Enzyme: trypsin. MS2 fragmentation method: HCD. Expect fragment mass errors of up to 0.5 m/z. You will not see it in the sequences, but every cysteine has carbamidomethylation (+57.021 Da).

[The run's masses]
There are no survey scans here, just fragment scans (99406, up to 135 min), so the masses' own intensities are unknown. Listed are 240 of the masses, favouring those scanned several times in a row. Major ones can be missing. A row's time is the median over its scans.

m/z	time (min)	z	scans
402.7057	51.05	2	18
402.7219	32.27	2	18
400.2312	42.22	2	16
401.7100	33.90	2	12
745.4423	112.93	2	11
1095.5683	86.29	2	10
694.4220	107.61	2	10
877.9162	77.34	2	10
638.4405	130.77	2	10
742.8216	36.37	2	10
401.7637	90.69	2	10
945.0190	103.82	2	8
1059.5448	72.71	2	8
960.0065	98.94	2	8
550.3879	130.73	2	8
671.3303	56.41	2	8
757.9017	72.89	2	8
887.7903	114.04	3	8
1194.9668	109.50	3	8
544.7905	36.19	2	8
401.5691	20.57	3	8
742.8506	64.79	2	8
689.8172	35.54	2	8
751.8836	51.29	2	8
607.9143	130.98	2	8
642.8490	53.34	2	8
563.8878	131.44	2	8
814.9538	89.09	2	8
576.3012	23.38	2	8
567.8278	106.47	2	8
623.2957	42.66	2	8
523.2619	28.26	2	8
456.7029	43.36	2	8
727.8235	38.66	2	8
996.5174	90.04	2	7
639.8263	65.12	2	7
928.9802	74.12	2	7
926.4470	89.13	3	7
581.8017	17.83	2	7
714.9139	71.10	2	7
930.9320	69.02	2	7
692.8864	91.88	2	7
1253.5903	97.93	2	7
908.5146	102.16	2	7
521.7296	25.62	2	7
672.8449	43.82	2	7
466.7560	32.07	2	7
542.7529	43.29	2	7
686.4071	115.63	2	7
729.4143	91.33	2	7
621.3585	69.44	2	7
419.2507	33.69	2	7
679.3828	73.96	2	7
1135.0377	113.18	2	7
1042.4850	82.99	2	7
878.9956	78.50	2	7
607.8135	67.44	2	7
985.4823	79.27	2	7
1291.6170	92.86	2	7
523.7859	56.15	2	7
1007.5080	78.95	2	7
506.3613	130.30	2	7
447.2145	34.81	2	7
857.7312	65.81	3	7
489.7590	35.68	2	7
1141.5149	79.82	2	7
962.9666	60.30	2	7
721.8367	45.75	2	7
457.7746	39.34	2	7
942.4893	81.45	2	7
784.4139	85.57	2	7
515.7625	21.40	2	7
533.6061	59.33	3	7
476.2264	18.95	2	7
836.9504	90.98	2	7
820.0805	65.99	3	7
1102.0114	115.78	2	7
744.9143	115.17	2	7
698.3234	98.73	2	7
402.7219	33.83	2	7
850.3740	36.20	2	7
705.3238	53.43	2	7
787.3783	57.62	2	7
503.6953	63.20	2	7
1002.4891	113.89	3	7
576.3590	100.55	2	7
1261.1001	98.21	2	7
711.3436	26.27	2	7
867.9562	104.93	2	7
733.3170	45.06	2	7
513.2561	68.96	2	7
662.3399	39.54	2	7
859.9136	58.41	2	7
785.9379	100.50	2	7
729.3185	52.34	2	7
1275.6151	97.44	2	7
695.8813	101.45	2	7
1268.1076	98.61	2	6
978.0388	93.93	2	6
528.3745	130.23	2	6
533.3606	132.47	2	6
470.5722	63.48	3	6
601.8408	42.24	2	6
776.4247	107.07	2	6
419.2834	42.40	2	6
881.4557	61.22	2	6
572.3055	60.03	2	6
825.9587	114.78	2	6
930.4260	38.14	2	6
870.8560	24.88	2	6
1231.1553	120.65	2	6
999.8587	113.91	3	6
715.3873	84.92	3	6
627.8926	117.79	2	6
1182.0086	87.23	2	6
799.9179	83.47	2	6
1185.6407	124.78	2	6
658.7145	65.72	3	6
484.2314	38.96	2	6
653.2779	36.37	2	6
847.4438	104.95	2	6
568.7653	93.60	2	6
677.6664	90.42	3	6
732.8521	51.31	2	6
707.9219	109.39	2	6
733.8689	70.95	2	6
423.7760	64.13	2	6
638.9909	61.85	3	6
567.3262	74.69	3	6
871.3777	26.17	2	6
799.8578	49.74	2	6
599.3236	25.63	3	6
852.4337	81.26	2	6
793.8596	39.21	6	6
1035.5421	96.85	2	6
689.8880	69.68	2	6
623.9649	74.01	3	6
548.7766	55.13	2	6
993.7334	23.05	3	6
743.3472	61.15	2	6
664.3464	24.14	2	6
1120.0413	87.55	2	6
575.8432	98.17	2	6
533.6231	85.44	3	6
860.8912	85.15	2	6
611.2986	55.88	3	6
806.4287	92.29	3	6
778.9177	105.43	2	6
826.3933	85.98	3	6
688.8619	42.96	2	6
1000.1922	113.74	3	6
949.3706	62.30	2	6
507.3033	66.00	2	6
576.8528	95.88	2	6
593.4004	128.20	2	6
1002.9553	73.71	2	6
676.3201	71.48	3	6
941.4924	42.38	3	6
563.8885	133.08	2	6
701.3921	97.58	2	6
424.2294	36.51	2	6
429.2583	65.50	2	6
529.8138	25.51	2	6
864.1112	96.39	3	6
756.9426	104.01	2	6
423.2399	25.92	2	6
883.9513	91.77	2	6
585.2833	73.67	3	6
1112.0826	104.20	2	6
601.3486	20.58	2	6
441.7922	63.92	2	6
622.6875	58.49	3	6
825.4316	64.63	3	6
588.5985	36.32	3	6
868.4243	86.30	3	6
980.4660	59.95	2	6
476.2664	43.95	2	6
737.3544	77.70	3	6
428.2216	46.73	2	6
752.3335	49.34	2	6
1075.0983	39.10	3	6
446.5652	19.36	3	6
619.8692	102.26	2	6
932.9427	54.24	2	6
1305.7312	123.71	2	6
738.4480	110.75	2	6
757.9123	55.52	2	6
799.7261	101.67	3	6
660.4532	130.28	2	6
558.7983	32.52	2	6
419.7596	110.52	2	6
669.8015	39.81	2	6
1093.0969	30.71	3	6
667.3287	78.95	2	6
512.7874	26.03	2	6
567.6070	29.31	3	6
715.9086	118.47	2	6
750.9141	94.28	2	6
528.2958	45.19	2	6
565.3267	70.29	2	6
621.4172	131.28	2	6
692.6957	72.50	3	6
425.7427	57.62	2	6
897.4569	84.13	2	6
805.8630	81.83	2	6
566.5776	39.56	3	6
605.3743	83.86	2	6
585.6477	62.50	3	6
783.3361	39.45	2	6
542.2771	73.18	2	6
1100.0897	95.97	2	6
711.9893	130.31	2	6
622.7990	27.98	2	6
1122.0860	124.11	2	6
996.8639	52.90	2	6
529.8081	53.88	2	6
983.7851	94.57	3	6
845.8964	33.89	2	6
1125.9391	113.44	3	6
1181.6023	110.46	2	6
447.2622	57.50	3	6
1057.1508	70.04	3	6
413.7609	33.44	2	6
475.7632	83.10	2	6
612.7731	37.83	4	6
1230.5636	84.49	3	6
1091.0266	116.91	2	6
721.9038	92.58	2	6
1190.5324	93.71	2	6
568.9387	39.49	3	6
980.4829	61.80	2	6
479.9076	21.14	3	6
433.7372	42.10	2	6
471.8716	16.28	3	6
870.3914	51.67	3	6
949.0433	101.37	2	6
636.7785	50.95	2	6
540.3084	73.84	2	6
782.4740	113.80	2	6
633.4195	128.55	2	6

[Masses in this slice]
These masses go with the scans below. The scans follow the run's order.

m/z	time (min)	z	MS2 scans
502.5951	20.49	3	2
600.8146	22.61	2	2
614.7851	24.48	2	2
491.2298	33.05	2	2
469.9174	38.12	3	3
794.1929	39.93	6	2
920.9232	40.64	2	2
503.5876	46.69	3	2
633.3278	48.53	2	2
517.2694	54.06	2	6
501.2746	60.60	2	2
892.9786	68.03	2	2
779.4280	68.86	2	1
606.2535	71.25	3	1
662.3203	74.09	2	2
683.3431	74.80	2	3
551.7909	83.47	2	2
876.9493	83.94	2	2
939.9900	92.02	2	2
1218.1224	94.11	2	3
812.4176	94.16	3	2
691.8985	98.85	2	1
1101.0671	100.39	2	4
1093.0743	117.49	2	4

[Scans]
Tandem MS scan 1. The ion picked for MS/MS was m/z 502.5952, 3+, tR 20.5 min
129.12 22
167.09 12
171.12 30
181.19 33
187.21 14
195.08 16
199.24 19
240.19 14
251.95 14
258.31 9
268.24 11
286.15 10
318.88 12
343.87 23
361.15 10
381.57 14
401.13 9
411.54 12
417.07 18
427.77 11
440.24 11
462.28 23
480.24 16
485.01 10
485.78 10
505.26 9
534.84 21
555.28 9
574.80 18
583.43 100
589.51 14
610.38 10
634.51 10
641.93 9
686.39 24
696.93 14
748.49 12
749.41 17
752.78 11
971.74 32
Candidate: AAPTPPPSTPGDNRK
How sure: good
Matched peaks:
129.12 22 y1-H2O
167.09 12 n/a
171.12 30 n/a
181.19 33 n/a
187.21 14 n/a
195.08 16 n/a
199.24 19 n/a
240.19 14 b3
251.95 14 n/a
258.31 9 n/a
268.24 11 n/a
286.15 10 n/a
318.88 12 n/a
343.87 23 y6^2
361.15 10 n/a
381.57 14 n/a
401.13 9 n/a
411.54 12 n/a
417.07 18 y3 or y12-H2O^3
427.77 11 n/a
440.24 11 n/a
462.28 23 n/a
480.24 16 n/a
485.01 10 n/a
485.78 10 n/a
505.26 9 n/a
534.84 21 y10^2
555.28 9 n/a
574.80 18 n/a
583.43 100 y11^2
589.51 14 y5
610.38 10 n/a
634.51 10 n/a
641.93 9 n/a
686.39 24 y6
696.93 14 n/a
748.49 12 n/a
749.41 17 n/a
752.78 11 n/a
971.74 32 y9

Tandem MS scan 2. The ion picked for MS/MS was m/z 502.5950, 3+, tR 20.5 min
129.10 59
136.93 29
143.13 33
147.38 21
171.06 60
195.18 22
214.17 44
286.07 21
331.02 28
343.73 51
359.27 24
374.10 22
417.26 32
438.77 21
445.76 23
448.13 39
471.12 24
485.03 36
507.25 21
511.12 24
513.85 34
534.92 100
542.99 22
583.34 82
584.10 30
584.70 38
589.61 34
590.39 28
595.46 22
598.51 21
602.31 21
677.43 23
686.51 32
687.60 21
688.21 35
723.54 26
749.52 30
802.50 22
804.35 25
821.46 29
The same precursor as scan 1 and at about the same time. Shared peaks include that scan's y5, y6, y6^2, y10^2 and y11^2.
Candidate: AAPTPPPSTPGDNRK
How sure: firm
Matched peaks:
129.10 59 y1-H2O
136.93 29 n/a
143.13 33 b2
147.38 21 y1
171.06 60 n/a
195.18 22 n/a
214.17 44 n/a
286.07 21 n/a
331.02 28 n/a
343.73 51 y6^2
359.27 24 n/a
374.10 22 n/a
417.26 32 y3
438.77 21 n/a
445.76 23 n/a
448.13 39 n/a
471.12 24 n/a
485.03 36 n/a
507.25 21 a6
511.12 24 n/a
513.85 34 n/a
534.92 100 y10^2
542.99 22 n/a
583.34 82 y11^2
584.10 30 n/a
584.70 38 n/a
589.61 34 y5
590.39 28 n/a
595.46 22 n/a
598.51 21 n/a
602.31 21 b13^2
677.43 23 n/a
686.51 32 y6
687.60 21 n/a
688.21 35 n/a
723.54 26 n/a
749.52 30 n/a
802.50 22 b9-H2O
804.35 25 n/a
821.46 29 n/a

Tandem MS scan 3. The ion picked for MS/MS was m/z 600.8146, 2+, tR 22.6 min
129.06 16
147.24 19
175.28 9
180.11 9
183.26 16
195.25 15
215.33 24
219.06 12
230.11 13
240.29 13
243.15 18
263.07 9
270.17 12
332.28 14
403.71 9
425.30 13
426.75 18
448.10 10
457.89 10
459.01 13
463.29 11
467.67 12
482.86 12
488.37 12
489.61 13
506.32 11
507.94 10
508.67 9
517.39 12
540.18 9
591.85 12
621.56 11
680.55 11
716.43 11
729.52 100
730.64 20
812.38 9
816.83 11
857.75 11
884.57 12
Candidate: ELTQPDDVRK
How sure: fair
Matched peaks:
129.06 16 n/a
147.24 19 y1
175.28 9 n/a
180.11 9 n/a
183.26 16 n/a
195.25 15 n/a
215.33 24 a2
219.06 12 n/a
230.11 13 n/a
240.29 13 n/a
243.15 18 b2
263.07 9 n/a
270.17 12 n/a
332.28 14 n/a
403.71 9 n/a
425.30 13 n/a
426.75 18 n/a
448.10 10 n/a
457.89 10 n/a
459.01 13 n/a
463.29 11 n/a
467.67 12 n/a
482.86 12 n/a
488.37 12 n/a
489.61 13 n/a
506.32 11 n/a
507.94 10 n/a
508.67 9 n/a
517.39 12 y4
540.18 9 n/a
591.85 12 precursor-H2O^2
621.56 11 n/a
680.55 11 n/a
716.43 11 n/a
729.52 100 y6
730.64 20 y6 isotope
812.38 9 n/a
816.83 11 n/a
857.75 11 y7
884.57 12 n/a

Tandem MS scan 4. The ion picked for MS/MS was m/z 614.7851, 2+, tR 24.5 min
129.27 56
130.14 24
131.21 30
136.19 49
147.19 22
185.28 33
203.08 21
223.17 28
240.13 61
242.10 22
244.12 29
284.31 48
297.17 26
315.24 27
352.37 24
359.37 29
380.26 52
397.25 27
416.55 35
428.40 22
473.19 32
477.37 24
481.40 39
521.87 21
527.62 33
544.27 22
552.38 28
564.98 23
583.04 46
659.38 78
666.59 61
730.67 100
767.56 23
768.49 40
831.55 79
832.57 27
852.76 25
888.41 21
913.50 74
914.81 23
Candidate: [Gln->pyro-Glu]-QQGTTADM[Oxidation]IHK
How sure: firm
Matched peaks:
129.27 56 y1-H2O
130.14 24 n/a
131.21 30 n/a
136.19 49 n/a
147.19 22 y1
185.28 33 n/a
203.08 21 n/a
223.17 28 b2-NH3
240.13 61 b2
242.10 22 n/a
244.12 29 n/a
284.31 48 y2
297.17 26 b3
315.24 27 n/a
352.37 24 n/a
359.37 29 n/a
380.26 52 b4-H2O
397.25 27 y3
416.55 35 y7^2
428.40 22 n/a
473.19 32 n/a
477.37 24 n/a
481.40 39 b5-H2O
521.87 21 n/a
527.62 33 n/a
544.27 22 y4
552.38 28 b6-H2O
564.98 23 n/a
583.04 46 n/a
659.38 78 y5
666.59 61 n/a
730.67 100 y6
767.56 23 n/a
768.49 40 n/a
831.55 79 y7
832.57 27 n/a
852.76 25 n/a
888.41 21 n/a
913.50 74 n/a
914.81 23 n/a

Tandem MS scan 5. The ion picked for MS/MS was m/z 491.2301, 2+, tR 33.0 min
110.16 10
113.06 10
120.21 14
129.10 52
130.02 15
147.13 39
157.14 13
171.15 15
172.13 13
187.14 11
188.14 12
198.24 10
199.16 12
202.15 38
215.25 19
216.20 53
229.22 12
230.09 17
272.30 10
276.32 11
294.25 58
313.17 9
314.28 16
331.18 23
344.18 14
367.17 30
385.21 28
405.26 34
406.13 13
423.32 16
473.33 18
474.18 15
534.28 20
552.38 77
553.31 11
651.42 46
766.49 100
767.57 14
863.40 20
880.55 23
Candidate: TNDVEEFK
How sure: firm
Matched peaks:
110.16 10 n/a
113.06 10 n/a
120.21 14 immonium F
129.10 52 y1-H2O
130.02 15 n/a
147.13 39 y1
157.14 13 n/a
171.15 15 n/a
172.13 13 n/a
187.14 11 n/a
188.14 12 a2
198.24 10 b2-H2O
199.16 12 b2-NH3
202.15 38 n/a
215.25 19 n/a
216.20 53 b2
229.22 12 n/a
230.09 17 n/a
272.30 10 n/a
276.32 11 y2-H2O
294.25 58 y2
313.17 9 b3-H2O
314.28 16 b3-NH3
331.18 23 b3
344.18 14 n/a
367.17 30 n/a
385.21 28 n/a
405.26 34 y3-H2O
406.13 13 y3-H2O isotope
423.32 16 y3
473.33 18 n/a
474.18 15 n/a
534.28 20 n/a
552.38 77 y4
553.31 11 y4 isotope
651.42 46 y5
766.49 100 y6
767.57 14 y6 isotope
863.40 20 n/a
880.55 23 y7

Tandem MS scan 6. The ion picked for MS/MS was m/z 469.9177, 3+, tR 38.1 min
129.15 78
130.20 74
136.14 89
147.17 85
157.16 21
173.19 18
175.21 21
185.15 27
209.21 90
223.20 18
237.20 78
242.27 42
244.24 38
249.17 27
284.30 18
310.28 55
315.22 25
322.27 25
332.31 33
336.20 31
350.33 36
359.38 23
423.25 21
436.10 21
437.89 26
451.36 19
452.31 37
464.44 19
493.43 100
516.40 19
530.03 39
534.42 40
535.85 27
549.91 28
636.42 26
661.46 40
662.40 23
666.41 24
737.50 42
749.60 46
Candidate: HVLPSHAQDIYK
How sure: firm
Matched peaks:
129.15 78 y1-H2O
130.20 74 n/a
136.14 89 immonium Y
147.17 85 y1
157.16 21 n/a
173.19 18 n/a
175.21 21 n/a
185.15 27 n/a
209.21 90 a2
223.20 18 n/a
237.20 78 b2
242.27 42 n/a
244.24 38 n/a
249.17 27 n/a
284.30 18 n/a
310.28 55 y2
315.22 25 n/a
322.27 25 a3
332.31 33 b3-H2O
336.20 31 b6^2
350.33 36 b3
359.38 23 n/a
423.25 21 y3
436.10 21 b8^2
437.89 26 y7^2
451.36 19 n/a
452.31 37 n/a
464.44 19 n/a
493.43 100 b9^2
516.40 19 b5-H2O
530.03 39 y9^2
534.42 40 b5
535.85 27 n/a
549.91 28 b10^2
636.42 26 n/a
661.46 40 n/a
662.40 23 n/a
666.41 24 y5
737.50 42 y6
749.60 46 n/a

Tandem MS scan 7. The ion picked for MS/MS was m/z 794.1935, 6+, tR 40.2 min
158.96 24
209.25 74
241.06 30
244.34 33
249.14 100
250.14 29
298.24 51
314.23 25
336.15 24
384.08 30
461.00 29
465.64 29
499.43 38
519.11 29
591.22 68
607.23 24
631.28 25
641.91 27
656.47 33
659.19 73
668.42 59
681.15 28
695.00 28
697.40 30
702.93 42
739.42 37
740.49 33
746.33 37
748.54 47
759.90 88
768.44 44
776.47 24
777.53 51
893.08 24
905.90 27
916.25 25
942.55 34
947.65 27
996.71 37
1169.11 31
Candidate: not identified

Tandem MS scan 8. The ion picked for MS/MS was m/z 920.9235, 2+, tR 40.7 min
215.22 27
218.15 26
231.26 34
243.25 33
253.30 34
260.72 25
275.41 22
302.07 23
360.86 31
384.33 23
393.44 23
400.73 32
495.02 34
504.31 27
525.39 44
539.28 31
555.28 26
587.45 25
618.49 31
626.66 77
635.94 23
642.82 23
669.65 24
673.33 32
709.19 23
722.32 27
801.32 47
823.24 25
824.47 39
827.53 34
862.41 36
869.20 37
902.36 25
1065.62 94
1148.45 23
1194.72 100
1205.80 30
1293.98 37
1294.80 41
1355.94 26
Candidate: not identified

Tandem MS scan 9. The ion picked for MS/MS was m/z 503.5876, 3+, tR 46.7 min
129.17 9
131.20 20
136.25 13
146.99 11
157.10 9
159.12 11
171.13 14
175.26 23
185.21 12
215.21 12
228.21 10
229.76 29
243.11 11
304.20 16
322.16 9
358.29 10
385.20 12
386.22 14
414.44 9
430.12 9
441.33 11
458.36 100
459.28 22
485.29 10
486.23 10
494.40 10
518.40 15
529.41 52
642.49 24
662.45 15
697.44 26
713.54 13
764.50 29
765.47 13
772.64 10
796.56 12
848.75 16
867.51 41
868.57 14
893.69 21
Candidate: PSHPDYVALAPADR
How sure: firm
Matched peaks:
129.17 9 n/a
131.20 20 n/a
136.25 13 immonium Y
146.99 11 n/a
157.10 9 n/a
159.12 11 n/a
171.13 14 n/a
175.26 23 y1
185.21 12 b2
215.21 12 n/a
228.21 10 n/a
229.76 29 y4^2
243.11 11 n/a
304.20 16 b3-H2O
322.16 9 n/a
358.29 10 n/a
385.20 12 n/a
386.22 14 n/a
414.44 9 n/a
430.12 9 n/a
441.33 11 y4-NH3
458.36 100 y4
459.28 22 y4 isotope
485.29 10 n/a
486.23 10 n/a
494.40 10 n/a
518.40 15 n/a
529.41 52 y5
642.49 24 y6
662.45 15 n/a
697.44 26 b6
713.54 13 y7
764.50 29 n/a
765.47 13 n/a
772.64 10 n/a
796.56 12 b7
848.75 16 n/a
867.51 41 b8
868.57 14 b8 isotope
893.69 21 n/a

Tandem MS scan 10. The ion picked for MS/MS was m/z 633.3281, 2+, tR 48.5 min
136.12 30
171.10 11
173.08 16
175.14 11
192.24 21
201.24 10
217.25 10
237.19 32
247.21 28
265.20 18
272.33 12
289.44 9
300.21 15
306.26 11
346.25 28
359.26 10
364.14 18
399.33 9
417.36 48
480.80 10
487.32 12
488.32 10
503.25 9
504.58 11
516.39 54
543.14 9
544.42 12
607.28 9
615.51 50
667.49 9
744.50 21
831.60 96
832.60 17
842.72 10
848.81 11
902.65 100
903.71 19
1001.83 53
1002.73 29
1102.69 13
Candidate: YTVASEVVGANR
How sure: firm
Matched peaks:
136.12 30 n/a
171.10 11 n/a
173.08 16 n/a
175.14 11 y1
192.24 21 n/a
201.24 10 n/a
217.25 10 n/a
237.19 32 a2
247.21 28 b2-H2O
265.20 18 b2
272.33 12 n/a
289.44 9 y2
300.21 15 n/a
306.26 11 n/a
346.25 28 b3-H2O
359.26 10 n/a
364.14 18 b3
399.33 9 y4-H2O
417.36 48 y4
480.80 10 n/a
487.32 12 n/a
488.32 10 n/a
503.25 9 n/a
504.58 11 n/a
516.39 54 y5
543.14 9 n/a
544.42 12 n/a
607.28 9 n/a
615.51 50 y6
667.49 9 n/a
744.50 21 y7
831.60 96 y8
832.60 17 y8 isotope
842.72 10 n/a
848.81 11 n/a
902.65 100 y9
903.71 19 y9 isotope
1001.83 53 y10
1002.73 29 y10 isotope
1102.69 13 y11

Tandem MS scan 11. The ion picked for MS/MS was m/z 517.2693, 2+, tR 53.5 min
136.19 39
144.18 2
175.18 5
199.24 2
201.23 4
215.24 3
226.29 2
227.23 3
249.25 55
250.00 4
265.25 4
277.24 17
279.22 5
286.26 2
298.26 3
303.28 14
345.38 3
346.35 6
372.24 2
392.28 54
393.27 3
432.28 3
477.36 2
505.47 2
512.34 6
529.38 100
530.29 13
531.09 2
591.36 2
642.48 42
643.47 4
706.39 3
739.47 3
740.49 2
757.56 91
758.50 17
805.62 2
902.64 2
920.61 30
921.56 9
Candidate: IYDLPEAGR
How sure: firm
Matched peaks:
136.19 39 immonium Y
144.18 2 n/a
175.18 5 y1
199.24 2 n/a
201.23 4 n/a
215.24 3 y2-NH3
226.29 2 n/a
227.23 3 n/a
249.25 55 a2
250.00 4 n/a
265.25 4 y5^2
277.24 17 b2
279.22 5 n/a
286.26 2 y3-NH3
298.26 3 n/a
303.28 14 y3
345.38 3 n/a
346.35 6 n/a
372.24 2 n/a
392.28 54 b3
393.27 3 b3 isotope
432.28 3 y4
477.36 2 a4
505.47 2 b4
512.34 6 y5-NH3
529.38 100 y5
530.29 13 y5 isotope
531.09 2 n/a
591.36 2 n/a
642.48 42 y6
643.47 4 y6 isotope
706.39 3 n/a
739.47 3 y7-H2O
740.49 2 n/a
757.56 91 y7
758.50 17 y7 isotope
805.62 2 n/a
902.64 2 y8-H2O
920.61 30 y8
921.56 9 y8 isotope

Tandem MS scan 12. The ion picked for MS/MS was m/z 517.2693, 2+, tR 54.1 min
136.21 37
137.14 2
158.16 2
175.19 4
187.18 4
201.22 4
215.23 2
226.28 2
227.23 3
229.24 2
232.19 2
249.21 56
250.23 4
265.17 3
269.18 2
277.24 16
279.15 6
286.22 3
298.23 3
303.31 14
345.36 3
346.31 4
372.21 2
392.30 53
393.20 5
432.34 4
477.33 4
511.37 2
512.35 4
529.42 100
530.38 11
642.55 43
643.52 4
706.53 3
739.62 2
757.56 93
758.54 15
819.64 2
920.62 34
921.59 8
The same precursor as scan 11. The peaks in common include that scan's y1, y3, y4, y5, y5^2, y6, y7 and y8.
Candidate: IYDLPEAGR
How sure: firm
Matched peaks:
136.21 37 immonium Y
137.14 2 n/a
158.16 2 n/a
175.19 4 y1
187.18 4 n/a
201.22 4 n/a
215.23 2 y2-NH3
226.28 2 n/a
227.23 3 n/a
229.24 2 n/a
232.19 2 y2
249.21 56 a2
250.23 4 n/a
265.17 3 y5^2
269.18 2 n/a
277.24 16 b2
279.15 6 n/a
286.22 3 y3-NH3
298.23 3 n/a
303.31 14 y3
345.36 3 n/a
346.31 4 n/a
372.21 2 n/a
392.30 53 b3
393.20 5 b3 isotope
432.34 4 y4
477.33 4 a4
511.37 2 y5-H2O
512.35 4 y5-NH3
529.42 100 y5
530.38 11 y5 isotope
642.55 43 y6
643.52 4 y6 isotope
706.53 3 n/a
739.62 2 n/a
757.56 93 y7
758.54 15 y7 isotope
819.64 2 n/a
920.62 34 y8
921.59 8 y8 isotope

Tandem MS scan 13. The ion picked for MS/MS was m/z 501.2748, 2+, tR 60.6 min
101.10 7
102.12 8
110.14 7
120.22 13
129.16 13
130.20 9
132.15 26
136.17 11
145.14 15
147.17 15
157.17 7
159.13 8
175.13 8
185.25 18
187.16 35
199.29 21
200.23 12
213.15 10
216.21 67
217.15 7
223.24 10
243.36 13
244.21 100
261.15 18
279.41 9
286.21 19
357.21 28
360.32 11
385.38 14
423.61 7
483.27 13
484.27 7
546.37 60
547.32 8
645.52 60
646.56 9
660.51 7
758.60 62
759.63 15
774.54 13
Candidate: GWLVGEVNK
How sure: firm
Matched peaks:
101.10 7 n/a
102.12 8 n/a
110.14 7 n/a
120.22 13 n/a
129.16 13 y1-H2O
130.20 9 n/a
132.15 26 n/a
136.17 11 n/a
145.14 15 n/a
147.17 15 y1
157.17 7 n/a
159.13 8 immonium W
175.13 8 n/a
185.25 18 n/a
187.16 35 n/a
199.29 21 n/a
200.23 12 n/a
213.15 10 n/a
216.21 67 a2
217.15 7 n/a
223.24 10 n/a
243.36 13 n/a
244.21 100 b2
261.15 18 y2
279.41 9 n/a
286.21 19 n/a
357.21 28 b3
360.32 11 y3
385.38 14 n/a
423.61 7 n/a
483.27 13 n/a
484.27 7 n/a
546.37 60 y5
547.32 8 y5 isotope
645.52 60 y6
646.56 9 y6 isotope
660.51 7 n/a
758.60 62 y7
759.63 15 y7 isotope
774.54 13 n/a

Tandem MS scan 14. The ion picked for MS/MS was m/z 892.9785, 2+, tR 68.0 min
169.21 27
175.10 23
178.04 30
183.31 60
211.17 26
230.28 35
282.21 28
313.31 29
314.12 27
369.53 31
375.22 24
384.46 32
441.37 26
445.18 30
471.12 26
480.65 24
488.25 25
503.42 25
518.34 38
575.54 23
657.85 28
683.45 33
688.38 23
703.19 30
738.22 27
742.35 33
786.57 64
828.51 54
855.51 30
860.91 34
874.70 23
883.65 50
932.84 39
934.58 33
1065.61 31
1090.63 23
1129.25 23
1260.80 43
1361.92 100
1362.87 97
Candidate: VNPITGTGNATLSADVVR
How sure: good
Matched peaks:
169.21 27 n/a
175.10 23 y1
178.04 30 n/a
183.31 60 n/a
211.17 26 n/a
230.28 35 n/a
282.21 28 n/a
313.31 29 n/a
314.12 27 n/a
369.53 31 n/a
375.22 24 n/a
384.46 32 n/a
441.37 26 n/a
445.18 30 n/a
471.12 26 n/a
480.65 24 n/a
488.25 25 y4
503.42 25 n/a
518.34 38 n/a
575.54 23 n/a
657.85 28 n/a
683.45 33 b7
688.38 23 n/a
703.19 30 n/a
738.22 27 y15^2
742.35 33 n/a
786.57 64 y16^2
828.51 54 n/a
855.51 30 n/a
860.91 34 y8
874.70 23 n/a
883.65 50 precursor-H2O^2
932.84 39 n/a
934.58 33 n/a
1065.61 31 n/a
1090.63 23 n/a
1129.25 23 n/a
1260.80 43 y13
1361.92 100 y14
1362.87 97 y14 isotope

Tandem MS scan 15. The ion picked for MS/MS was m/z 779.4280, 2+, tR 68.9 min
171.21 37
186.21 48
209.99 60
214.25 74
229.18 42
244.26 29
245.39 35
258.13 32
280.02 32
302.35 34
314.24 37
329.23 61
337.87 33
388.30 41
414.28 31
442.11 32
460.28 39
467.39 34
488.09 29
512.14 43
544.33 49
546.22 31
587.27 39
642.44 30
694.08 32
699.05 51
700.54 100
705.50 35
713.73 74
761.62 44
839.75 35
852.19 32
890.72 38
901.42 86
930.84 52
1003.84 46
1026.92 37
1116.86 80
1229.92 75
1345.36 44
Candidate: NVDIILNAQTTEVK
How sure: good
Matched peaks:
171.21 37 n/a
186.21 48 a2
209.99 60 n/a
214.25 74 b2
229.18 42 n/a
244.26 29 n/a
245.39 35 n/a
258.13 32 n/a
280.02 32 n/a
302.35 34 n/a
314.24 37 n/a
329.23 61 b3
337.87 33 n/a
388.30 41 n/a
414.28 31 n/a
442.11 32 n/a
460.28 39 n/a
467.39 34 n/a
488.09 29 n/a
512.14 43 n/a
544.33 49 n/a
546.22 31 n/a
587.27 39 n/a
642.44 30 n/a
694.08 32 n/a
699.05 51 n/a
700.54 100 n/a
705.50 35 y6
713.73 74 n/a
761.62 44 n/a
839.75 35 n/a
852.19 32 n/a
890.72 38 y8
901.42 86 n/a
930.84 52 n/a
1003.84 46 y9
1026.92 37 n/a
1116.86 80 y10
1229.92 75 y11
1345.36 44 n/a

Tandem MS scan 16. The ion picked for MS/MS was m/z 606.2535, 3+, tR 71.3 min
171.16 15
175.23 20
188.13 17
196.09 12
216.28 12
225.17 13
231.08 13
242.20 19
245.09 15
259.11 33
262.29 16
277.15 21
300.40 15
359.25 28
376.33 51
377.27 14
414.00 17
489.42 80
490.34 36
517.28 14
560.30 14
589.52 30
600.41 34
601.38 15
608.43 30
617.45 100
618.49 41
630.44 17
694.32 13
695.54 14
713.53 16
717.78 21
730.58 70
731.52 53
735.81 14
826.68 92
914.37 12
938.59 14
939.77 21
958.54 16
Candidate: unknown

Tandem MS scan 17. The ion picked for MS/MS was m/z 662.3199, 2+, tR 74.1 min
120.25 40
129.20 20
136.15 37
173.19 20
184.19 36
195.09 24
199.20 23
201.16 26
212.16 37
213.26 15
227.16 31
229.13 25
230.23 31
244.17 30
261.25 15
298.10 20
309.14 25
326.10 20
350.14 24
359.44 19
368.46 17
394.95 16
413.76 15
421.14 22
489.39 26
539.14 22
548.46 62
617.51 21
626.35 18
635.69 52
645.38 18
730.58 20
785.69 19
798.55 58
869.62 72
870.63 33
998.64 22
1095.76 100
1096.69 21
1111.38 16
Candidate: NNPEAYFELAR
How sure: firm
Matched peaks:
120.25 40 immonium F
129.20 20 n/a
136.15 37 immonium Y
173.19 20 n/a
184.19 36 n/a
195.09 24 n/a
199.20 23 n/a
201.16 26 a2
212.16 37 b2-NH3
213.26 15 n/a
227.16 31 n/a
229.13 25 b2
230.23 31 n/a
244.17 30 n/a
261.25 15 n/a
298.10 20 a3
309.14 25 b3-NH3
326.10 20 b3
350.14 24 n/a
359.44 19 y3
368.46 17 n/a
394.95 16 n/a
413.76 15 n/a
421.14 22 n/a
489.39 26 n/a
539.14 22 n/a
548.46 62 y9^2
617.51 21 y5-H2O
626.35 18 n/a
635.69 52 y5
645.38 18 n/a
730.58 20 n/a
785.69 19 n/a
798.55 58 y6
869.62 72 y7
870.63 33 y7 isotope
998.64 22 y8
1095.76 100 y9
1096.69 21 y9 isotope
1111.38 16 n/a

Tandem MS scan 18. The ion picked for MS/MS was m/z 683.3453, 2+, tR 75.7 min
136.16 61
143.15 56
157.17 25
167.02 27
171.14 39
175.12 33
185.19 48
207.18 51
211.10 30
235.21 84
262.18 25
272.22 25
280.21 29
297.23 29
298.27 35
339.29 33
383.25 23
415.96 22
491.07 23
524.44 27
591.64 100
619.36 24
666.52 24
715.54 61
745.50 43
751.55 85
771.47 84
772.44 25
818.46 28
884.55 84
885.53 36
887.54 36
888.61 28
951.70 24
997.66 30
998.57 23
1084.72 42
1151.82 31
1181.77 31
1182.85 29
Candidate: LAPSILSCDFSR
How sure: firm
Matched peaks:
136.16 61 n/a
143.15 56 n/a
157.17 25 a2 or y1-H2O
167.02 27 b2-H2O
171.14 39 n/a
175.12 33 y1
185.19 48 b2
207.18 51 n/a
211.10 30 n/a
235.21 84 n/a
262.18 25 y2
272.22 25 n/a
280.21 29 n/a
297.23 29 n/a
298.27 35 n/a
339.29 33 n/a
383.25 23 n/a
415.96 22 n/a
491.07 23 n/a
524.44 27 y4
591.64 100 y10^2
619.36 24 n/a
666.52 24 y5-H2O
715.54 61 n/a
745.50 43 n/a
751.55 85 n/a
771.47 84 y6
772.44 25 y6 isotope
818.46 28 n/a
884.55 84 y7
885.53 36 y7 isotope
887.54 36 n/a
888.61 28 n/a
951.70 24 n/a
997.66 30 y8
998.57 23 y8 isotope
1084.72 42 y9
1151.82 31 n/a
1181.77 31 y10
1182.85 29 y10 isotope

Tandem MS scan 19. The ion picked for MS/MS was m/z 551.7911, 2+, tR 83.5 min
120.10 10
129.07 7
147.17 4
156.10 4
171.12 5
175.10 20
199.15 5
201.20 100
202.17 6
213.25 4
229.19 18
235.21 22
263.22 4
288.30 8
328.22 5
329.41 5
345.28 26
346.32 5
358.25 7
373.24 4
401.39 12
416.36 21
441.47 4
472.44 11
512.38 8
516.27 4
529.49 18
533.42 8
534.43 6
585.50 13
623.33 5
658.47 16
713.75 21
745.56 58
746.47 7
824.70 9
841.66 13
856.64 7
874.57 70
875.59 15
Candidate: DIESELAGIR
How sure: firm
Matched peaks:
120.10 10 n/a
129.07 7 n/a
147.17 4 n/a
156.10 4 n/a
171.12 5 n/a
175.10 20 y1
199.15 5 n/a
201.20 100 a2
202.17 6 n/a
213.25 4 n/a
229.19 18 b2
235.21 22 n/a
263.22 4 n/a
288.30 8 y2
328.22 5 y3-NH3
329.41 5 n/a
345.28 26 y3
346.32 5 n/a
358.25 7 b3
373.24 4 y7^2
401.39 12 n/a
416.36 21 y4
441.47 4 n/a
472.44 11 n/a
512.38 8 y5-NH3
516.27 4 n/a
529.49 18 y5
533.42 8 n/a
534.43 6 n/a
585.50 13 n/a
623.33 5 n/a
658.47 16 y6
713.75 21 n/a
745.56 58 y7
746.47 7 y7 isotope
824.70 9 n/a
841.66 13 n/a
856.64 7 y8-H2O
874.57 70 y8
875.59 15 y8 isotope

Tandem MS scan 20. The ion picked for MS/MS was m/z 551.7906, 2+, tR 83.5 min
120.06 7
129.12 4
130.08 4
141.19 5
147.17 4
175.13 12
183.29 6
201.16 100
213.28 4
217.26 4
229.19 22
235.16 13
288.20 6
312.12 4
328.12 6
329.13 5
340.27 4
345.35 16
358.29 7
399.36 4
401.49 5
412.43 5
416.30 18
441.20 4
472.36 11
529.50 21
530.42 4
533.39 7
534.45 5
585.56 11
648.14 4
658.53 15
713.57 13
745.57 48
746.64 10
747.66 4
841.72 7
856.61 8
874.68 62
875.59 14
The same precursor as scan 19 and at about the same time. The peaks in common include scan 19's y1, y2, y3, y4, y5, y6, y7 and y8.
Candidate: DIESELAGIR
How sure: firm
Matched peaks:
120.06 7 n/a
129.12 4 n/a
130.08 4 n/a
141.19 5 n/a
147.17 4 n/a
175.13 12 y1
183.29 6 n/a
201.16 100 a2
213.28 4 n/a
217.26 4 n/a
229.19 22 b2
235.16 13 n/a
288.20 6 y2
312.12 4 n/a
328.12 6 n/a
329.13 5 n/a
340.27 4 b3-H2O
345.35 16 y3
358.29 7 b3
399.36 4 y4-NH3
401.49 5 n/a
412.43 5 n/a
416.30 18 y4
441.20 4 n/a
472.36 11 n/a
529.50 21 y5
530.42 4 y5 isotope
533.39 7 n/a
534.45 5 n/a
585.56 11 n/a
648.14 4 n/a
658.53 15 y6
713.57 13 n/a
745.57 48 y7
746.64 10 y7 isotope
747.66 4 n/a
841.72 7 n/a
856.61 8 y8-H2O
874.68 62 y8
875.59 14 y8 isotope

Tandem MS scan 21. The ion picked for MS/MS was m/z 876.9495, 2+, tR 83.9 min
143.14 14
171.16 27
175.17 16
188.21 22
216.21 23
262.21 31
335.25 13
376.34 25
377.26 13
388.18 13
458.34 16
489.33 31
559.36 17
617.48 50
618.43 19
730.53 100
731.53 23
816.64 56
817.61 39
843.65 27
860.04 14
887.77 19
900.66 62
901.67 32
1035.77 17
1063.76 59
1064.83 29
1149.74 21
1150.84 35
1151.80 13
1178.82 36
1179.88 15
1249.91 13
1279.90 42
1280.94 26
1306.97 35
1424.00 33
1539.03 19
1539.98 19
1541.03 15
Candidate: GLNYGVDFAPGTTLTAR
How sure: good
Matched peaks:
143.14 14 a2
171.16 27 b2
175.17 16 y1
188.21 22 n/a
216.21 23 n/a
262.21 31 n/a
335.25 13 n/a
376.34 25 n/a
377.26 13 n/a
388.18 13 n/a
458.34 16 n/a
489.33 31 n/a
559.36 17 n/a
617.48 50 n/a
618.43 19 n/a
730.53 100 n/a
731.53 23 n/a
816.64 56 y8
817.61 39 n/a
843.65 27 n/a
860.04 14 n/a
887.77 19 y9
900.66 62 n/a
901.67 32 n/a
1035.77 17 n/a
1063.76 59 n/a
1064.83 29 n/a
1149.74 21 y11
1150.84 35 n/a
1151.80 13 n/a
1178.82 36 n/a
1179.88 15 n/a
1249.91 13 n/a
1279.90 42 n/a
1280.94 26 n/a
1306.97 35 n/a
1424.00 33 n/a
1539.03 19 n/a
1539.98 19 n/a
1541.03 15 n/a

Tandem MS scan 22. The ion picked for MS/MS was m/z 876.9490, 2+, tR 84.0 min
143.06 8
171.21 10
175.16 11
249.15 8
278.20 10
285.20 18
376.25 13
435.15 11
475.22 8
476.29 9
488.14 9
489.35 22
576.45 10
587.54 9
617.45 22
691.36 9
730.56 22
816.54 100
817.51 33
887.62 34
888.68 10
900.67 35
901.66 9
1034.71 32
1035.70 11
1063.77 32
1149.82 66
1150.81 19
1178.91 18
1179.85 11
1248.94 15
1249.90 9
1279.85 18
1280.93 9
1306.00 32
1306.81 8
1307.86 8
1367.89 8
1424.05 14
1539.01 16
The same precursor as scan 21 and at about the same time. The peaks in common include that scan's b2, y1, y8, y9 and y11.
Candidate: GLNYGVDFAPGTTLTAR
How sure: firm
Matched peaks:
143.06 8 a2
171.21 10 b2
175.16 11 y1
249.15 8 n/a
278.20 10 n/a
285.20 18 b3
376.25 13 n/a
435.15 11 n/a
475.22 8 n/a
476.29 9 n/a
488.14 9 b5-NH3
489.35 22 n/a
576.45 10 a6
587.54 9 b6-NH3
617.45 22 n/a
691.36 9 a7
730.56 22 n/a
816.54 100 y8
817.51 33 y8 isotope
887.62 34 y9
888.68 10 y9 isotope
900.67 35 n/a
901.66 9 n/a
1034.71 32 y10
1035.70 11 y10 isotope
1063.77 32 n/a
1149.82 66 y11
1150.81 19 y11 isotope
1178.91 18 n/a
1179.85 11 n/a
1248.94 15 y12
1249.90 9 y12 isotope
1279.85 18 n/a
1280.93 9 n/a
1306.00 32 y13
1306.81 8 y13 isotope
1307.86 8 n/a
1367.89 8 n/a
1424.05 14 n/a
1539.01 16 n/a

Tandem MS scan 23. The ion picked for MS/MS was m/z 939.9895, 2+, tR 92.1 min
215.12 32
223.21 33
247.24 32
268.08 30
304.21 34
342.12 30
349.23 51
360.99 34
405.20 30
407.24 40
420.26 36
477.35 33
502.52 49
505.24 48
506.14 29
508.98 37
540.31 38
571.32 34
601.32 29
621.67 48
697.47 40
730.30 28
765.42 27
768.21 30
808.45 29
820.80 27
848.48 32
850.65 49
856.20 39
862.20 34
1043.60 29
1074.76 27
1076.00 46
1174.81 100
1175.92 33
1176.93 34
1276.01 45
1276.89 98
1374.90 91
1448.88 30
Candidate: GYQGVVTPNIGNLDLYR
How sure: good
Matched peaks:
215.12 32 n/a
223.21 33 n/a
247.24 32 n/a
268.08 30 n/a
304.21 34 n/a
342.12 30 n/a
349.23 51 b3
360.99 34 n/a
405.20 30 n/a
407.24 40 n/a
420.26 36 n/a
477.35 33 n/a
502.52 49 n/a
505.24 48 b5
506.14 29 n/a
508.98 37 n/a
540.31 38 n/a
571.32 34 n/a
601.32 29 n/a
621.67 48 n/a
697.47 40 n/a
730.30 28 n/a
765.42 27 n/a
768.21 30 n/a
808.45 29 n/a
820.80 27 n/a
848.48 32 n/a
850.65 49 y7
856.20 39 n/a
862.20 34 n/a
1043.60 29 n/a
1074.76 27 n/a
1076.00 46 n/a
1174.81 100 y10
1175.92 33 y10 isotope
1176.93 34 n/a
1276.01 45 y11
1276.89 98 n/a
1374.90 91 y12
1448.88 30 n/a

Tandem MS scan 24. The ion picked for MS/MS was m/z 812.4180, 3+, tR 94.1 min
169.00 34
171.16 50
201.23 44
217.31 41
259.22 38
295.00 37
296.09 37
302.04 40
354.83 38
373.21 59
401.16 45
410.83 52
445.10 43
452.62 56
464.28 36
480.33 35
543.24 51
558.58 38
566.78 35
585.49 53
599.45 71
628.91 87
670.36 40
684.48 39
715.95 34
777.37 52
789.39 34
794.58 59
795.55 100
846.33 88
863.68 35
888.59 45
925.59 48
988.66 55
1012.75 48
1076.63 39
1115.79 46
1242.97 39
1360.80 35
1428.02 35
Candidate: YGVAPFGSGANLSVGPM[Oxidation]TNPTLLR
How sure: tentative
Matched peaks:
169.00 34 n/a
171.16 50 n/a
201.23 44 y3^2
217.31 41 n/a
259.22 38 n/a
295.00 37 n/a
296.09 37 n/a
302.04 40 n/a
354.83 38 n/a
373.21 59 n/a
401.16 45 y3
410.83 52 n/a
445.10 43 n/a
452.62 56 n/a
464.28 36 n/a
480.33 35 n/a
543.24 51 n/a
558.58 38 n/a
566.78 35 n/a
585.49 53 n/a
599.45 71 y5
628.91 87 n/a
670.36 40 n/a
684.48 39 n/a
715.95 34 n/a
777.37 52 n/a
789.39 34 n/a
794.58 59 n/a
795.55 100 n/a
846.33 88 n/a
863.68 35 n/a
888.59 45 n/a
925.59 48 n/a
988.66 55 n/a
1012.75 48 n/a
1076.63 39 n/a
1115.79 46 y10
1242.97 39 n/a
1360.80 35 n/a
1428.02 35 n/a

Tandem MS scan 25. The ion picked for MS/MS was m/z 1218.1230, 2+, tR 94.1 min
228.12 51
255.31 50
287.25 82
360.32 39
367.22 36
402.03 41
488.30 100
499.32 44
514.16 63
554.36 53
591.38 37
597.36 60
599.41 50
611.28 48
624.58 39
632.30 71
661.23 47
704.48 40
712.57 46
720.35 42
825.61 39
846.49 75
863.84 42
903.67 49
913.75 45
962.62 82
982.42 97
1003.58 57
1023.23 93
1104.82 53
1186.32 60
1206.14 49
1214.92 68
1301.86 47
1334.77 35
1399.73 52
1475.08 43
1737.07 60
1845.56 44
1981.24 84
Candidate: YGVAPFGSGANLSVGPM[Oxidation]TNPTLLR
How sure: good
Matched peaks:
228.12 51 n/a
255.31 50 n/a
287.25 82 n/a
360.32 39 n/a
367.22 36 n/a
402.03 41 n/a
488.30 100 b5
499.32 44 n/a
514.16 63 n/a
554.36 53 n/a
591.38 37 n/a
597.36 60 n/a
599.41 50 y5
611.28 48 n/a
624.58 39 n/a
632.30 71 n/a
661.23 47 n/a
704.48 40 n/a
712.57 46 n/a
720.35 42 n/a
825.61 39 n/a
846.49 75 n/a
863.84 42 n/a
903.67 49 n/a
913.75 45 n/a
962.62 82 n/a
982.42 97 n/a
1003.58 57 b11-H2O
1023.23 93 y20^2
1104.82 53 n/a
1186.32 60 n/a
1206.14 49 n/a
1214.92 68 y11
1301.86 47 y12
1334.77 35 n/a
1399.73 52 n/a
1475.08 43 n/a
1737.07 60 n/a
1845.56 44 n/a
1981.24 84 n/a

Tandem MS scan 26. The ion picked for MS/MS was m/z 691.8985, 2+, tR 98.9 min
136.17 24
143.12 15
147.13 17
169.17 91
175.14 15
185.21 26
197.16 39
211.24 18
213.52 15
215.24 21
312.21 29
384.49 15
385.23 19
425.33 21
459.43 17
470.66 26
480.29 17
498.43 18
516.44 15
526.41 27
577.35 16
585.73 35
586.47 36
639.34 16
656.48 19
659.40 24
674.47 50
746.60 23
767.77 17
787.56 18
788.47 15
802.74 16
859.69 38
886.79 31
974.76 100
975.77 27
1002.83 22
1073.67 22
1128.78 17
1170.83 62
Candidate: LVPVDLTELVER
How sure: firm
Matched peaks:
136.17 24 n/a
143.12 15 n/a
147.13 17 n/a
169.17 91 n/a
175.14 15 y1
185.21 26 a2
197.16 39 n/a
211.24 18 n/a
213.52 15 b2
215.24 21 n/a
312.21 29 n/a
384.49 15 n/a
385.23 19 n/a
425.33 21 n/a
459.43 17 n/a
470.66 26 n/a
480.29 17 n/a
498.43 18 y4-H2O
516.44 15 y4
526.41 27 n/a
577.35 16 n/a
585.73 35 n/a
586.47 36 n/a
639.34 16 n/a
656.48 19 n/a
659.40 24 n/a
674.47 50 n/a
746.60 23 y6
767.77 17 n/a
787.56 18 n/a
788.47 15 n/a
802.74 16 n/a
859.69 38 y7
886.79 31 n/a
974.76 100 y8
975.77 27 y8 isotope
1002.83 22 n/a
1073.67 22 y9
1128.78 17 n/a
1170.83 62 y10

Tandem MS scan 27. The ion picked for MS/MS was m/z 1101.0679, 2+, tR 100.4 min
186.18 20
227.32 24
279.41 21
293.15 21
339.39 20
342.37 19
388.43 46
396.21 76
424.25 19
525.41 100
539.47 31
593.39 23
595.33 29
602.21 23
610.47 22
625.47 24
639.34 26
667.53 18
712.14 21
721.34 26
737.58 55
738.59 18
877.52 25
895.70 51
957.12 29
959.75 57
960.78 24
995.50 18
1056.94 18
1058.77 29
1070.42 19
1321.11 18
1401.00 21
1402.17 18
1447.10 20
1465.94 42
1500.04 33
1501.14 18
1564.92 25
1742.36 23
Candidate: APQVEIVGSDFVPQM[Oxidation]LDLAR
How sure: good
Matched peaks:
186.18 20 n/a
227.32 24 n/a
279.41 21 b3-H2O
293.15 21 n/a
339.39 20 n/a
342.37 19 y3-NH3
388.43 46 n/a
396.21 76 b4
424.25 19 n/a
525.41 100 b5
539.47 31 n/a
593.39 23 n/a
595.33 29 n/a
602.21 23 n/a
610.47 22 a6
625.47 24 n/a
639.34 26 n/a
667.53 18 n/a
712.14 21 n/a
721.34 26 n/a
737.58 55 b7
738.59 18 b7 isotope
877.52 25 n/a
895.70 51 n/a
957.12 29 n/a
959.75 57 y8
960.78 24 y8 isotope
995.50 18 n/a
1056.94 18 y19-H2O^2
1058.77 29 y9
1070.42 19 n/a
1321.11 18 n/a
1401.00 21 n/a
1402.17 18 n/a
1447.10 20 n/a
1465.94 42 n/a
1500.04 33 n/a
1501.14 18 n/a
1564.92 25 n/a
1742.36 23 n/a

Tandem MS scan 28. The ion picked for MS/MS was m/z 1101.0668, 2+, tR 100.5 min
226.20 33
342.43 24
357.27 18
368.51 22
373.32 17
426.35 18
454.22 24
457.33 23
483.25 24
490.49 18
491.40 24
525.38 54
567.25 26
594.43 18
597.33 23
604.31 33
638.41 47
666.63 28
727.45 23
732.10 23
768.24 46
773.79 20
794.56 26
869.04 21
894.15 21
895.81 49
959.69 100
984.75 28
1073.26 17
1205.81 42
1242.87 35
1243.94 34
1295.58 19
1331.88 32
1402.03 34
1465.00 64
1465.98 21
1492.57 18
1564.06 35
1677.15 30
Candidate: APQVEIVGSDFVPQM[Oxidation]LDLAR
How sure: good
Matched peaks:
226.20 33 n/a
342.43 24 y3-NH3
357.27 18 n/a
368.51 22 a4
373.32 17 n/a
426.35 18 n/a
454.22 24 n/a
457.33 23 y4-NH3
483.25 24 n/a
490.49 18 n/a
491.40 24 n/a
525.38 54 b5
567.25 26 n/a
594.43 18 y10-H2O^2
597.33 23 n/a
604.31 33 n/a
638.41 47 b6
666.63 28 n/a
727.45 23 n/a
732.10 23 n/a
768.24 46 n/a
773.79 20 y14-H2O^2
794.56 26 b8
869.04 21 n/a
894.15 21 n/a
895.81 49 n/a
959.69 100 y8
984.75 28 n/a
1073.26 17 n/a
1205.81 42 y10
1242.87 35 b12
1243.94 34 b12 isotope
1295.58 19 n/a
1331.88 32 n/a
1402.03 34 n/a
1465.00 64 y13
1465.98 21 y13 isotope
1492.57 18 n/a
1564.06 35 y14
1677.15 30 y15

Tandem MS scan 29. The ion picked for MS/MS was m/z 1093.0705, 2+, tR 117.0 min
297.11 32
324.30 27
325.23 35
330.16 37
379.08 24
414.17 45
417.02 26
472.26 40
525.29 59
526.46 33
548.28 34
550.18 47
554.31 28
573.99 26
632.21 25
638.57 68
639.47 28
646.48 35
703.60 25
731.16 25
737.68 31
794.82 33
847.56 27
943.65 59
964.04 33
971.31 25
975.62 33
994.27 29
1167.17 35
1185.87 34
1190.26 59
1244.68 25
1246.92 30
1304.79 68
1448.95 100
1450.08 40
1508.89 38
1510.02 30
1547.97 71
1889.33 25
Compared with scan 28, the neutral mass is about 15.99 Da lighter. Shared peaks include that scan's b5, b6 and b8. Moved by the same mass: scan 28's y8 to 943.65, y13 to 1448.95, y14 to 1547.97.
Candidate: APQVEIVGSDFVPQMLDLAR
How sure: good
Matched peaks:
297.11 32 b3
324.30 27 n/a
325.23 35 n/a
330.16 37 n/a
379.08 24 n/a
414.17 45 n/a
417.02 26 n/a
472.26 40 n/a
525.29 59 b5
526.46 33 n/a
548.28 34 n/a
550.18 47 n/a
554.31 28 n/a
573.99 26 n/a
632.21 25 n/a
638.57 68 b6
639.47 28 b6 isotope
646.48 35 n/a
703.60 25 n/a
731.16 25 n/a
737.68 31 b7
794.82 33 b8
847.56 27 n/a
943.65 59 y8
964.04 33 n/a
971.31 25 n/a
975.62 33 n/a
994.27 29 n/a
1167.17 35 n/a
1185.87 34 n/a
1190.26 59 n/a
1244.68 25 n/a
1246.92 30 n/a
1304.79 68 y11
1448.95 100 y13
1450.08 40 y13 isotope
1508.89 38 n/a
1510.02 30 n/a
1547.97 71 y14
1889.33 25 y17

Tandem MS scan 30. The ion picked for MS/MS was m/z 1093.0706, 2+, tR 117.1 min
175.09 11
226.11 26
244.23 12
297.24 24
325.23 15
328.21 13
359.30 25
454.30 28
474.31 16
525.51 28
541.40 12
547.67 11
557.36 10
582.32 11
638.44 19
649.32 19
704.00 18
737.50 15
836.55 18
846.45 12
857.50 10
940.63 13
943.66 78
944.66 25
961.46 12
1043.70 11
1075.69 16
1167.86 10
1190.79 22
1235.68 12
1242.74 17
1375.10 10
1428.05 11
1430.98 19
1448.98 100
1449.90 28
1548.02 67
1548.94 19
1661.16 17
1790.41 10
The same precursor as scan 29 and at about the same time. The peaks in common include that scan's b3, b5, b6, b7, y8, y13 and y14.
Candidate: APQVEIVGSDFVPQMLDLAR
How sure: firm
Matched peaks:
175.09 11 y1
226.11 26 n/a
244.23 12 n/a
297.24 24 b3
325.23 15 n/a
328.21 13 n/a
359.30 25 y3
454.30 28 n/a
474.31 16 y4
525.51 28 b5
541.40 12 n/a
547.67 11 n/a
557.36 10 n/a
582.32 11 n/a
638.44 19 b6
649.32 19 n/a
704.00 18 n/a
737.50 15 b7
836.55 18 n/a
846.45 12 y7
857.50 10 n/a
940.63 13 n/a
943.66 78 y8
944.66 25 y8 isotope
961.46 12 n/a
1043.70 11 n/a
1075.69 16 n/a
1167.86 10 n/a
1190.79 22 n/a
1235.68 12 n/a
1242.74 17 b12
1375.10 10 n/a
1428.05 11 n/a
1430.98 19 n/a
1448.98 100 y13
1449.90 28 n/a
1548.02 67 y14
1548.94 19 y14 isotope
1661.16 17 y15
1790.41 10 n/a

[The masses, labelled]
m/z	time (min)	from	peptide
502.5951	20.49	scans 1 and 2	AAPTPPPSTPGDNRK
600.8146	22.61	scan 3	ELTQPDDVRK (uncertain)
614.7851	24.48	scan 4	[Gln->pyro-Glu]-QQGTTADM[Oxidation]IHK
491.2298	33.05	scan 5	TNDVEEFK
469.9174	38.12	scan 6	HVLPSHAQDIYK
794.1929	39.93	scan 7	unknown
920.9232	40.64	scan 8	unknown
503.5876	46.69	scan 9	PSHPDYVALAPADR
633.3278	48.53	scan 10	YTVASEVVGANR
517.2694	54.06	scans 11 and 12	IYDLPEAGR
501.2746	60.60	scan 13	GWLVGEVNK
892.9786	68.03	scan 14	VNPITGTGNATLSADVVR
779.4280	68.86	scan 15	NVDIILNAQTTEVK
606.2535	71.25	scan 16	unknown
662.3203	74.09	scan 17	NNPEAYFELAR
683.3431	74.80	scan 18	LAPSILSCDFSR
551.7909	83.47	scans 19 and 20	DIESELAGIR
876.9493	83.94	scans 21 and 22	GLNYGVDFAPGTTLTAR
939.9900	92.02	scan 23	GYQGVVTPNIGNLDLYR
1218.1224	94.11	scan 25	YGVAPFGSGANLSVGPM[Oxidation]TNPTLLR
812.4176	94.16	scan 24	YGVAPFGSGANLSVGPM[Oxidation]TNPTLLR (uncertain)
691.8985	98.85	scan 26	LVPVDLTELVER
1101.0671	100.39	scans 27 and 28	APQVEIVGSDFVPQM[Oxidation]LDLAR
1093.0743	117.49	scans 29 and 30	APQVEIVGSDFVPQMLDLAR